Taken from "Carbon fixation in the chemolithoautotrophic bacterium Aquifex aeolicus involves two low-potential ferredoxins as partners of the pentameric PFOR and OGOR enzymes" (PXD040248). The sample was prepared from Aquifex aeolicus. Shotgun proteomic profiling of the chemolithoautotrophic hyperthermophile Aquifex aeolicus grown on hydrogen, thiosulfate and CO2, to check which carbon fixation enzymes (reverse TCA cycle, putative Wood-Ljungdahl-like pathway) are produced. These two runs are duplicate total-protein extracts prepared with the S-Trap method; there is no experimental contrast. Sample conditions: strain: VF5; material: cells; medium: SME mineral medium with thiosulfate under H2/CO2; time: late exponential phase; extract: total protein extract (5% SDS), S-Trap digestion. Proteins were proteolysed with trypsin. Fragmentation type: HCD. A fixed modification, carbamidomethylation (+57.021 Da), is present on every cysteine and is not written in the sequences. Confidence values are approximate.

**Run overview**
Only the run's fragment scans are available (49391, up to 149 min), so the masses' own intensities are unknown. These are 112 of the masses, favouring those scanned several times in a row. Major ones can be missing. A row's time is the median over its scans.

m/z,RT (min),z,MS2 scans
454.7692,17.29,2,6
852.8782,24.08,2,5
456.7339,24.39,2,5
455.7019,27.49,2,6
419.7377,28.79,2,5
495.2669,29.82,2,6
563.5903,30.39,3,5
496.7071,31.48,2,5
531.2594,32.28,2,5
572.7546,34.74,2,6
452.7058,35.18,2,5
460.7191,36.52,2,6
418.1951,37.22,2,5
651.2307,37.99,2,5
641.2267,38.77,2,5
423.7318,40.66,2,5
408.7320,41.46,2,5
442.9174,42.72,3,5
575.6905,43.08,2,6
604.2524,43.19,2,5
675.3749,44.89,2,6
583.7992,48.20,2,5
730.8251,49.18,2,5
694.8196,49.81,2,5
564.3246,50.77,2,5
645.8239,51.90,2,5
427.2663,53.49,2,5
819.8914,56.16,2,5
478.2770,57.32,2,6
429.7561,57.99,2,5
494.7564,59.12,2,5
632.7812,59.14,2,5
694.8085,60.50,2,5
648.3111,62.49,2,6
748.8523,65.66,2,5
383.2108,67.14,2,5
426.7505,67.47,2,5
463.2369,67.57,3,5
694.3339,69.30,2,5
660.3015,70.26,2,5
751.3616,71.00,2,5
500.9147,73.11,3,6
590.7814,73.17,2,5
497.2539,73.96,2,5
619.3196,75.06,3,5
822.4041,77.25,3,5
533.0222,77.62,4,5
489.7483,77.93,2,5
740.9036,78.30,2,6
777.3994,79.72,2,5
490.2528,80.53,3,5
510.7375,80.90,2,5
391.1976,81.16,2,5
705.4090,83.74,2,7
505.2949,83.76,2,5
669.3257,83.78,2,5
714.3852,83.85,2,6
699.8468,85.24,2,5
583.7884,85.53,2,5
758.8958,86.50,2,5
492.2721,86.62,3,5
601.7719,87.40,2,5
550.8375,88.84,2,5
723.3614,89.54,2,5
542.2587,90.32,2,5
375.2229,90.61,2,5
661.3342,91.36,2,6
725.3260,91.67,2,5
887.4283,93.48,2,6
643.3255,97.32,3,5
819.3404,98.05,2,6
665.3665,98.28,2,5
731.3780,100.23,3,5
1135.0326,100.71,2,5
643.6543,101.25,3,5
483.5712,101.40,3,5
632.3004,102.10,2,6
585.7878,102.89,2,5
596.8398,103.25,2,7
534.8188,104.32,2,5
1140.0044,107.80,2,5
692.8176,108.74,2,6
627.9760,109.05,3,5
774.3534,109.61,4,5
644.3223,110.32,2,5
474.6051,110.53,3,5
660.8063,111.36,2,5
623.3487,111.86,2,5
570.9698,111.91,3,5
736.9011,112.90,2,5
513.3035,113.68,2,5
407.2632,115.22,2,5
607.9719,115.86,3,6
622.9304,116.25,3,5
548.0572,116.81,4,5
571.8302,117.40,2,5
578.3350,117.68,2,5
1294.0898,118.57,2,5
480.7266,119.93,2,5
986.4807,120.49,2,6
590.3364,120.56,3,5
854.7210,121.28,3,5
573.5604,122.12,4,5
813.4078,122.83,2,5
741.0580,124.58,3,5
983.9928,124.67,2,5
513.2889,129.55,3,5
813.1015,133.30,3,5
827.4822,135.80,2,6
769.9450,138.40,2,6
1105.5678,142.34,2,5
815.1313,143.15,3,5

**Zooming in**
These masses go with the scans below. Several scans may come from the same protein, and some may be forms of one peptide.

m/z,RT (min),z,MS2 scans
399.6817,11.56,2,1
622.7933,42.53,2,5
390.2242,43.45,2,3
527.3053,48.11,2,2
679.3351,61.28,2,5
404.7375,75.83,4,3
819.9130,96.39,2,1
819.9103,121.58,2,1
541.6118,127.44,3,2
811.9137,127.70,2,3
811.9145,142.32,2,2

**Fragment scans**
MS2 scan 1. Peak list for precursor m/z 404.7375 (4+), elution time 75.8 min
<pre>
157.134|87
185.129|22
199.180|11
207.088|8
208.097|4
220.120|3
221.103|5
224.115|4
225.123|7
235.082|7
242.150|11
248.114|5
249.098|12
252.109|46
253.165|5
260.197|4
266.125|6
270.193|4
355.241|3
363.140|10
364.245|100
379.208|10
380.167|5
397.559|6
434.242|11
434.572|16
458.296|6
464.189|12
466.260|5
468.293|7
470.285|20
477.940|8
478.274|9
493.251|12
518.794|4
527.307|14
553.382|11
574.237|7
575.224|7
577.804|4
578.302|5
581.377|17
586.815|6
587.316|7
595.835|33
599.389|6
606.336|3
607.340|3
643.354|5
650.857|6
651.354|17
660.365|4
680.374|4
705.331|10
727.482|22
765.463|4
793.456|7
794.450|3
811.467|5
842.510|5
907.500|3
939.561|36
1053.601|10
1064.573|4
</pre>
Assignment: ALLQHNPDLRPTLK (secure)
Protein: Small ribosomal subunit protein uS9 (rpsI, O67723)
Fragment ions: 157.134 a2; 185.129 b2; 224.115 int HN-CO; 242.150 int LQ; 252.109 int HN; 260.197 y2; 266.125 int QH; 270.193 int LR; 355.241 y6-H2O²⁺; 364.245 y6²⁺; 379.208 int LQH; 380.167 int QHN; 397.559 y10³⁺; 458.296 y4; 464.189 int HNPD; 468.293 int LRPT; 470.285 y8²⁺; 477.940 y12³⁺; 478.274 y12³⁺ iso1; 493.251 int LQHN; 518.794 y9-NH3²⁺; 527.307 y9²⁺; 587.316 y10-NH3²⁺; 595.835 y10²⁺; 650.857 y11-H2O²⁺; 651.354 y11-NH3²⁺; 680.374 int PDLRPT; 727.482 y6; 842.510 y7; 939.561 y8; 1053.601 y9

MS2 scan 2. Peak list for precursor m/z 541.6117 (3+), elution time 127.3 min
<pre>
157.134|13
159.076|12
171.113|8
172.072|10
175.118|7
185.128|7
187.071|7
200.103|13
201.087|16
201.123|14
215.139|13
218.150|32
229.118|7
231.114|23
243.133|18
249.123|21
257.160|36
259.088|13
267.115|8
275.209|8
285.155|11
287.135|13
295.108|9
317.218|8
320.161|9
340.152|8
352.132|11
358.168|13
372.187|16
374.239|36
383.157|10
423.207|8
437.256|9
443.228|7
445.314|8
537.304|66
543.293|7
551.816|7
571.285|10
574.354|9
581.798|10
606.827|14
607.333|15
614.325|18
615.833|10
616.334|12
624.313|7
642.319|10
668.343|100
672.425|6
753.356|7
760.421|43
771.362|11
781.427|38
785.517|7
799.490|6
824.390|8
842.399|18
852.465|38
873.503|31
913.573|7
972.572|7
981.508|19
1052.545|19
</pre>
Assignment: GGGISAQAEAIMYGVAK (secure)
Protein: Small ribosomal subunit protein uS9 (rpsI, O67723)
Fragment ions: 157.134 int AI-CO; 159.076 int SA; 171.113 int GI; 172.072 b3; 185.128 int AI; 200.103 int AQ; 201.087 int AE; 201.123 y2-NH3; 218.150 y2; 257.160 a4; 285.155 b4; 287.135 int SAQ; 317.218 y3; 320.161 int YGV; 352.132 int MYG; 372.187 b5; 374.239 y4; 443.228 b6; 537.304 y5; 571.285 b7; 581.798 y11-H2O²⁺; 614.325 a8; 624.313 b8-H2O; 642.319 b8; 668.343 y6; 753.356 b9-H2O; 771.362 b9; 781.427 y7; 824.390 b10-H2O; 842.399 b10; 852.465 y8; 981.508 y9; 1052.545 y10

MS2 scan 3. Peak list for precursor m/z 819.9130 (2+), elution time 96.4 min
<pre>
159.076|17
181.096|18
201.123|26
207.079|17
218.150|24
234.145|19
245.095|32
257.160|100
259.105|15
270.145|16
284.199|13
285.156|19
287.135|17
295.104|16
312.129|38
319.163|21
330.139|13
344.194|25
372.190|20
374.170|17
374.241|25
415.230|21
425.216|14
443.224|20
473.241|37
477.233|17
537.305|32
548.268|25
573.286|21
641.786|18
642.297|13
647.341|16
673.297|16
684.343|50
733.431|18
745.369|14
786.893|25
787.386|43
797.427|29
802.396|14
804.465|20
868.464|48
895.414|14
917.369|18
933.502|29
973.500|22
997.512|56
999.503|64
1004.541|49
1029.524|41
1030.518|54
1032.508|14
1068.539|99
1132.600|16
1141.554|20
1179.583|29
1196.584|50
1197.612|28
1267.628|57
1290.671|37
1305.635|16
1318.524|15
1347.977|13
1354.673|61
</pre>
Against scan 2, the neutral mass is about 16.00 Da heavier. Shared peaks include that scan's b4, b5, b6, y2, y4 and y5. Moved by the same mass: that scan's y6 to 684.343, y7 to 797.427, y8 to 868.464, y9 to 997.512, y10 to 1068.539.
Assignment: GGGISAQAEAIM(ox)YGVAK (secure)
Protein: Small ribosomal subunit protein uS9 (rpsI, O67723)
Fragment ions: 201.123 y2-NH3; 218.150 y2; 257.160 a4; 285.156 b4; 287.135 int SAQ; 344.194 a5; 372.190 b5; 374.241 y4; 415.230 a6; 425.216 b6-H2O; 443.224 b6; 537.305 y5; 684.343 y6; 733.431 y7-CH4SO; 797.427 y7; 804.465 y8-CH4SO; 868.464 y8; 933.502 y9-CH4SO; 997.512 y9; 1004.541 y10-CH4SO; 1068.539 y10; 1132.600 y11-CH4SO; 1179.583 y11-NH3; 1196.584 y11; 1267.628 y12; 1290.671 y13-CH4SO; 1354.673 y13

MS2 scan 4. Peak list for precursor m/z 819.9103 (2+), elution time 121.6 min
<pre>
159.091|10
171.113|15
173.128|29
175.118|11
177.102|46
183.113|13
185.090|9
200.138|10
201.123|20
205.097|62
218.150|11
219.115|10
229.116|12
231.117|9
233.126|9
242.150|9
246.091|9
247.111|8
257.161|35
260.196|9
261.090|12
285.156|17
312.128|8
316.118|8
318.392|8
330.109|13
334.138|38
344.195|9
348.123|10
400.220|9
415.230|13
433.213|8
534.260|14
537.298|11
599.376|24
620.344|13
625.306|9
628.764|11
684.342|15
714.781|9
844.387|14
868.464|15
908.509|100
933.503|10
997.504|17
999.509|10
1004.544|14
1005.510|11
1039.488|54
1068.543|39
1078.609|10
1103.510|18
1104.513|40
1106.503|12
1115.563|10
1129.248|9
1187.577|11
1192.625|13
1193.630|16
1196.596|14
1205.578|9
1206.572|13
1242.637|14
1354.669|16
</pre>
Same precursor as scan 3, but 25 min later. Recurring here: scan 3's b4, y2, y6, y8, y9, y10, y11 and y13.
Assignment: GGGISAQAEAIM(ox)YGVAK (secure)
Protein: Small ribosomal subunit protein uS9 (rpsI, O67723)
Fragment ions: 200.138 y2-H2O; 201.123 y2-NH3; 218.150 y2; 257.161 a4; 285.156 b4; 620.344 y6-CH4SO; 684.342 y6; 868.464 y8; 933.503 y9-CH4SO; 997.504 y9; 1004.544 y10-CH4SO; 1068.543 y10; 1196.596 y11; 1354.669 y13

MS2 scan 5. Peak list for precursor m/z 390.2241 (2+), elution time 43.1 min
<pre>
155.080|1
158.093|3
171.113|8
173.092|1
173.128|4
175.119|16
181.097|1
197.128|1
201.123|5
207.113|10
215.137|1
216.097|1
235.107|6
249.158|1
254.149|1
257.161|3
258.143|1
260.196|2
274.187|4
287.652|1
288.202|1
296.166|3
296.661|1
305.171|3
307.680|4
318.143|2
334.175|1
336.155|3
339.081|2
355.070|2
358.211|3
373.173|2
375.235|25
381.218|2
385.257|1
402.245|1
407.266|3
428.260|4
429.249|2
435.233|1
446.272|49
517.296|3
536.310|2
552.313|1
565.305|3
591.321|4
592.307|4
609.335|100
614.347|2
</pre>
Assignment: GIYATVR (secure)
Protein: Small ribosomal subunit protein uS9 (rpsI, O67723)
Fragment ions: 155.080 int AT-H2O; 158.093 y1-NH3; 171.113 b2; 173.092 int AT; 173.128 int TV-CO; 175.119 y1; 201.123 int TV; 207.113 int YA-CO; 235.107 int YA; 257.161 y2-NH3; 274.187 y2; 296.166 y5-H2O²⁺; 296.661 y5-NH3²⁺; 305.171 y5²⁺; 318.143 int YAT-H2O; 334.175 b3; 336.155 int YAT; 358.211 y3-NH3; 375.235 y3; 381.218 parent-H2O²⁺; 428.260 y4-H2O; 429.249 y4-NH3; 446.272 y4; 591.321 y5-H2O; 592.307 y5-NH3; 609.335 y5

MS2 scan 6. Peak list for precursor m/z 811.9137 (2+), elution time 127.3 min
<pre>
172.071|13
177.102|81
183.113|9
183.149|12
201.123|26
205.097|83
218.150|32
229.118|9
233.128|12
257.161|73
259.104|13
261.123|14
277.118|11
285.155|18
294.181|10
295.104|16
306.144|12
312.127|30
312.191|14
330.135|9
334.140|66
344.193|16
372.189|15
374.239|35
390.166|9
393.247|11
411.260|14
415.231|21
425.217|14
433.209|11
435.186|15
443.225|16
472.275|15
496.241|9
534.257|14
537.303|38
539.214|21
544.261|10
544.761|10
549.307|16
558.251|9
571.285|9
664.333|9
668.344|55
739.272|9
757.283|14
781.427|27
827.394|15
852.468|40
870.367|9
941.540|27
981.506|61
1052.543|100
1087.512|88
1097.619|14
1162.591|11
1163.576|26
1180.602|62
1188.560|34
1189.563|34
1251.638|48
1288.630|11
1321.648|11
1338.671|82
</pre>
The same neutral mass as scan 2, at another charge and at about the same time. Shared peaks include that scan's y2, y4, y5, y6, y7, y8, y9 and y10.
Assignment: GGGISAQAEAIMYGVAK (secure)
Protein: Small ribosomal subunit protein uS9 (rpsI, O67723)
Fragment ions: 172.071 b3; 201.123 y2-NH3; 218.150 y2; 257.161 a4; 285.155 b4; 344.193 a5; 372.189 b5; 374.239 y4; 415.231 a6; 425.217 b6-H2O; 443.225 b6; 537.303 y5; 571.285 b7; 668.344 y6; 781.427 y7; 852.468 y8; 981.506 y9; 1052.543 y10; 1162.591 y11-H2O; 1163.576 y11-NH3; 1180.602 y11; 1251.638 y12; 1321.648 y13-NH3; 1338.671 y13
Probable co-eluting peptide: GFEVTPYYDSMIAK (2+, m/z 810.88): 205.097 b2; 334.140 b3; 433.209 b4; 534.257 b5; 549.307 y5; 664.333 y6; 827.394 y7; 1087.512 y9; 1188.560 y10

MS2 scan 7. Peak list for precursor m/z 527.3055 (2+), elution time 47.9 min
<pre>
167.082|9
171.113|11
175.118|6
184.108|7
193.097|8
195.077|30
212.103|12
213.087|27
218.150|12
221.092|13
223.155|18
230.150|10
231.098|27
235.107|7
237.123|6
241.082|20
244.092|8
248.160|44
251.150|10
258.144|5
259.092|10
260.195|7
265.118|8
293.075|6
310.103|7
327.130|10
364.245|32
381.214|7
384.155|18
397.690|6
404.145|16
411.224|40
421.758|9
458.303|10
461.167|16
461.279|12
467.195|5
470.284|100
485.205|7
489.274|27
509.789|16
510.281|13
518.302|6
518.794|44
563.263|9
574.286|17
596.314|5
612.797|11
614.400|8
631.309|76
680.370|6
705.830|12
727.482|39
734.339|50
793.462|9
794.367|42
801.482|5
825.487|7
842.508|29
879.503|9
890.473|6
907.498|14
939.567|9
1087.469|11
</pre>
Relative to scan 1, the neutral mass is about 562.32 Da lighter. The peaks in common include scan 1's y2, y6, y6²⁺, y7, y8 and y8²⁺.
Assignment: NPDLRPTLK (secure)
Protein: Small ribosomal subunit protein uS9 (rpsI, O67723)
Fragment ions: 184.108 a2; 195.077 b2-NH3; 212.103 b2; 260.195 y2; 310.103 b3-NH3; 327.130 b3; 364.245 y6²⁺; 421.758 y7²⁺; 461.279 y8-H2O²⁺; 470.284 y8²⁺; 518.302 parent-H2O²⁺; 518.794 parent-NH3²⁺; 596.314 b5; 614.400 y5; 680.370 int PDLRPT; 727.482 y6; 825.487 y7-NH3; 842.508 y7; 879.503 a8; 890.473 b8-NH3; 907.498 b8; 939.567 y8

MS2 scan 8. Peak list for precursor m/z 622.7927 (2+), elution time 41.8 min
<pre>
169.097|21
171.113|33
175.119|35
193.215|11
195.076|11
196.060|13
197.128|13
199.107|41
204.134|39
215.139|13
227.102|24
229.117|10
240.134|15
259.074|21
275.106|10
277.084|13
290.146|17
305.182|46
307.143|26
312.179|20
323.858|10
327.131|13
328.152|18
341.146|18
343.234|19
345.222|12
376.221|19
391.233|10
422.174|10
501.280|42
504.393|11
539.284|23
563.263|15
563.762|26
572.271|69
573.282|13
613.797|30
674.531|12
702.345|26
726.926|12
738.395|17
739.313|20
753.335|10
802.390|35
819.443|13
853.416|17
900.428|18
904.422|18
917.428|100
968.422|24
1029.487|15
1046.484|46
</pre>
Assignment: TPENTYYATGK (secure)
Protein: Small ribosomal subunit protein uS9 (rpsI, O67723)
Fragment ions: 171.113 a2; 199.107 b2; 204.134 y2; 227.102 int PE; 305.182 y3; 328.152 b3; 341.146 int PEN; 376.221 y4; 539.284 y5; 563.263 y10-H2O²⁺; 563.762 y10-NH3²⁺; 572.271 y10²⁺; 613.797 parent-H2O²⁺; 702.345 y6; 917.428 y8; 1046.484 y9

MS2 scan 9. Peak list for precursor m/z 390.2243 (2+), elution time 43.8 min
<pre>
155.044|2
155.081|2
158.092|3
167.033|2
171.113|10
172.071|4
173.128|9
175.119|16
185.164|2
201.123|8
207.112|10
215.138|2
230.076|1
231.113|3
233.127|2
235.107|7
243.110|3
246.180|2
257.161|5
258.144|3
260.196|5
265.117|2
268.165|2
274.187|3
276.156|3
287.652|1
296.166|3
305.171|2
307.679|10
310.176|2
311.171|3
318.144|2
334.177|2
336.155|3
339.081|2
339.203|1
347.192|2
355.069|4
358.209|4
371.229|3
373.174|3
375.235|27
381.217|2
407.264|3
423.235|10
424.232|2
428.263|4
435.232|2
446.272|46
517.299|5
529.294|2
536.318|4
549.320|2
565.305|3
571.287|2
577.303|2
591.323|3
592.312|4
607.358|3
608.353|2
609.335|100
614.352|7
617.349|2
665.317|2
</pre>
Same precursor as scan 5. Shared peaks include scan 5's b2, b3, y1, y2, y3, y4, y5 and y5²⁺.
Assignment: GIYATVR (secure)
Protein: Small ribosomal subunit protein uS9 (rpsI, O67723)
Fragment ions: 158.092 y1-NH3; 171.113 b2; 173.128 int TV-CO; 175.119 y1; 201.123 int TV; 207.112 int YA-CO; 235.107 int YA; 257.161 y2-NH3; 274.187 y2; 296.166 y5-H2O²⁺; 305.171 y5²⁺; 318.144 int YAT-H2O; 334.177 b3; 336.155 int YAT; 358.209 y3-NH3; 375.235 y3; 381.217 parent-H2O²⁺; 428.263 y4-H2O; 446.272 y4; 591.323 y5-H2O; 592.312 y5-NH3; 609.335 y5

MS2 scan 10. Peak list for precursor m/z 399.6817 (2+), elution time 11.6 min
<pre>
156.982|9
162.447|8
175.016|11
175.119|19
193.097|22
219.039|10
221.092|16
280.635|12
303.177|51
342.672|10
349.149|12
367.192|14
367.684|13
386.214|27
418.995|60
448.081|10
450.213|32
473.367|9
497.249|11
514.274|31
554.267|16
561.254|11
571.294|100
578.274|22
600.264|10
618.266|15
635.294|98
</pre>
Assignment: YGQM(ox)GAR (secure)
Protein: Small ribosomal subunit protein uS9 (rpsI, O67723)
Fragment ions: 175.119 y1; 193.097 a2; 221.092 b2; 303.177 y3; 349.149 b3; 367.684 parent-CH4SO²⁺; 386.214 y4-CH4SO; 450.213 y4; 514.274 y5-CH4SO; 571.294 y6-CH4SO; 578.274 y5; 618.266 y6-NH3; 635.294 y6

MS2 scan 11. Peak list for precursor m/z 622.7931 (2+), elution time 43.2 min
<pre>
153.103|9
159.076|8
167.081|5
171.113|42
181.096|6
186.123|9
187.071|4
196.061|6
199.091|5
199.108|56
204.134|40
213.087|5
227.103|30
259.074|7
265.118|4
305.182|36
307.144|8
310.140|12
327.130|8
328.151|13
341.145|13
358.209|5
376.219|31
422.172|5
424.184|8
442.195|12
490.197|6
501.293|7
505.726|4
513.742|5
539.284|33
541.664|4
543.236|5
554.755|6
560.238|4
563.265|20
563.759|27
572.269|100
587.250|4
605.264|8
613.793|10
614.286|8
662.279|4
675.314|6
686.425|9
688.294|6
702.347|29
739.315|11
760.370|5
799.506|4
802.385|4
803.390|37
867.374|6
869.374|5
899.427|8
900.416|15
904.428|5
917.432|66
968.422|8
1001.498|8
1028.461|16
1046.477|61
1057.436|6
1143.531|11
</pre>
The same precursor as scan 8. Recurring here: scan 8's y2, y3, y4, y5, y6, y8, y9 and y10²⁺.
Assignment: TPENTYYATGK (secure)
Protein: Small ribosomal subunit protein uS9 (rpsI, O67723)
Fragment ions: 159.076 int TG; 171.113 a2; 181.096 b2-H2O; 186.123 y2-H2O; 199.108 b2; 204.134 y2; 227.103 int PE; 265.118 int TY; 305.182 y3; 310.140 b3-H2O; 328.151 b3; 341.145 int PEN; 358.209 y4-H2O; 376.219 y4; 424.184 b4-H2O; 442.195 b4; 539.284 y5; 543.236 b5; 563.265 y10-H2O²⁺; 563.759 y10-NH3²⁺; 572.269 y10²⁺; 613.793 parent-H2O²⁺; 614.286 parent-NH3²⁺; 688.294 b6-H2O; 702.347 y6; 803.390 y7; 869.374 b7; 899.427 y8-H2O; 900.416 y8-NH3; 917.432 y8; 1028.461 y9-H2O; 1046.477 y9; 1143.531 y10

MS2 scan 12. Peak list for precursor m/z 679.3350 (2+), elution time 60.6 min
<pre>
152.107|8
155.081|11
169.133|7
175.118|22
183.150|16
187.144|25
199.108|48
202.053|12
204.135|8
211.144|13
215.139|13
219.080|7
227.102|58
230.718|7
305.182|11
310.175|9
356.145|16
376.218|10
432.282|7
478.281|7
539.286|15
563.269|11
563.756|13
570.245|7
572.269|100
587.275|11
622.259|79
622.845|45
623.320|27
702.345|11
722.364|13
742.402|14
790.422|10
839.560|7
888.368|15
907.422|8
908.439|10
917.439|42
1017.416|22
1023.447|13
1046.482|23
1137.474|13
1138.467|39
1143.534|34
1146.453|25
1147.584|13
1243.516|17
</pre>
Against scan 11, the neutral mass is about 113.08 Da heavier. Shared peaks include that scan's y3, y4, y5, y6, y8, y9, y10 and y10²⁺.
Assignment: LTPENTYYATGK (secure)
Protein: Small ribosomal subunit protein uS9 (rpsI, O67723)
Fragment ions: 187.144 a2; 204.135 y2; 215.139 b2; 305.182 y3; 376.218 y4; 539.286 y5; 563.269 y10-H2O²⁺; 563.756 y10-NH3²⁺; 572.269 y10²⁺; 702.345 y6; 917.439 y8; 1046.482 y9; 1143.534 y10

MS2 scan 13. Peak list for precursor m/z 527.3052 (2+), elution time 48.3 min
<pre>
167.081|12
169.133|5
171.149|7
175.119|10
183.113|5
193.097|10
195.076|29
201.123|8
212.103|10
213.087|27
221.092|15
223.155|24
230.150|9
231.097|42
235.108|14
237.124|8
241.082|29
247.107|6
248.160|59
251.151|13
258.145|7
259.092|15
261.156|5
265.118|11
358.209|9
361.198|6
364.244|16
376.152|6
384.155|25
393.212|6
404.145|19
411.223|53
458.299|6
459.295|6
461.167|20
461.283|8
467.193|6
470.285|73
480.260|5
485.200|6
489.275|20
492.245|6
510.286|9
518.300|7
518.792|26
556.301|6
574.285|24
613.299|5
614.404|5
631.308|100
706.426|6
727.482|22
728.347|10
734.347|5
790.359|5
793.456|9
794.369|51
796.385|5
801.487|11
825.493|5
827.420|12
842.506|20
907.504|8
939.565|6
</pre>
Same precursor as scan 7 and at about the same time. Shared peaks include scan 7's b2, b8, y5, y6, y6²⁺, y7, y8 and y8²⁺.
Assignment: NPDLRPTLK (secure)
Protein: Small ribosomal subunit protein uS9 (rpsI, O67723)
Fragment ions: 195.076 b2-NH3; 212.103 b2; 364.244 y6²⁺; 458.299 y4; 461.283 y8-H2O²⁺; 470.285 y8²⁺; 518.300 parent-H2O²⁺; 518.792 parent-NH3²⁺; 614.404 y5; 727.482 y6; 825.493 y7-NH3; 842.506 y7; 907.504 b8; 939.565 y8

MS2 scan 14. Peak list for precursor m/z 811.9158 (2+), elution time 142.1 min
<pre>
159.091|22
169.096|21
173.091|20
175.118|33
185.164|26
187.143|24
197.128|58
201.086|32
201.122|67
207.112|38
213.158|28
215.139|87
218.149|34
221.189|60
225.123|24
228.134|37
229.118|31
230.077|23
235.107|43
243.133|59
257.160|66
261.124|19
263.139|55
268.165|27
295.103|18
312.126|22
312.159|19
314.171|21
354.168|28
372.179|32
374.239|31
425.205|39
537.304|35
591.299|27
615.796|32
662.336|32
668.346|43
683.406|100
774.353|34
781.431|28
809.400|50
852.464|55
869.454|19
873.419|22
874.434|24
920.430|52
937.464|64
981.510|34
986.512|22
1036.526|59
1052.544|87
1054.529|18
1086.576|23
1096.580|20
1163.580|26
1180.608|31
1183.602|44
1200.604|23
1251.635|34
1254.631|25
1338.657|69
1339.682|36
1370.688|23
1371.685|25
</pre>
The same neutral mass as scan 2, at another charge, but 15 min later. Shared peaks include that scan's y2, y4, y5, y6, y7, y8, y9 and y10.
Assignment: GGGISAQAEAIMYGVAK (secure)
Protein: Small ribosomal subunit protein uS9 (rpsI, O67723)
Fragment ions: 201.122 y2-NH3; 218.149 y2; 228.134 int GGI; 314.171 int EAI; 374.239 y4; 537.304 y5; 668.346 y6; 781.431 y7; 852.464 y8; 937.464 b11-H2O; 981.510 y9; 1052.544 y10; 1163.580 y11-NH3; 1180.608 y11; 1251.635 y12; 1338.657 y13

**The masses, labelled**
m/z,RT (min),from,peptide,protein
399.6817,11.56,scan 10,YGQM(ox)GAR,rpsI
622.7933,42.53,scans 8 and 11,TPENTYYATGK,rpsI
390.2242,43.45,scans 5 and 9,GIYATVR,rpsI
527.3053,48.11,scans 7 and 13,NPDLRPTLK,rpsI
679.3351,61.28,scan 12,LTPENTYYATGK,rpsI
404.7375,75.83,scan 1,ALLQHNPDLRPTLK,rpsI
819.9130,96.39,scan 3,GGGISAQAEAIM(ox)YGVAK,rpsI
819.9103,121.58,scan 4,GGGISAQAEAIM(ox)YGVAK,rpsI
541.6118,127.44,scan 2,GGGISAQAEAIMYGVAK,rpsI
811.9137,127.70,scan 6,GGGISAQAEAIMYGVAK,rpsI
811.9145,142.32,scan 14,GGGISAQAEAIMYGVAK,rpsI

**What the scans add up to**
- Scans 1, 2, 3, 4, 5, 6, 7, 8, 9, 10, 11, 12, 13 and 14: 7 peptides of Small ribosomal subunit protein uS9 (rpsI, O67723). These scans cover residues 10-21, 79-116 and 133-139 of its 147 residues.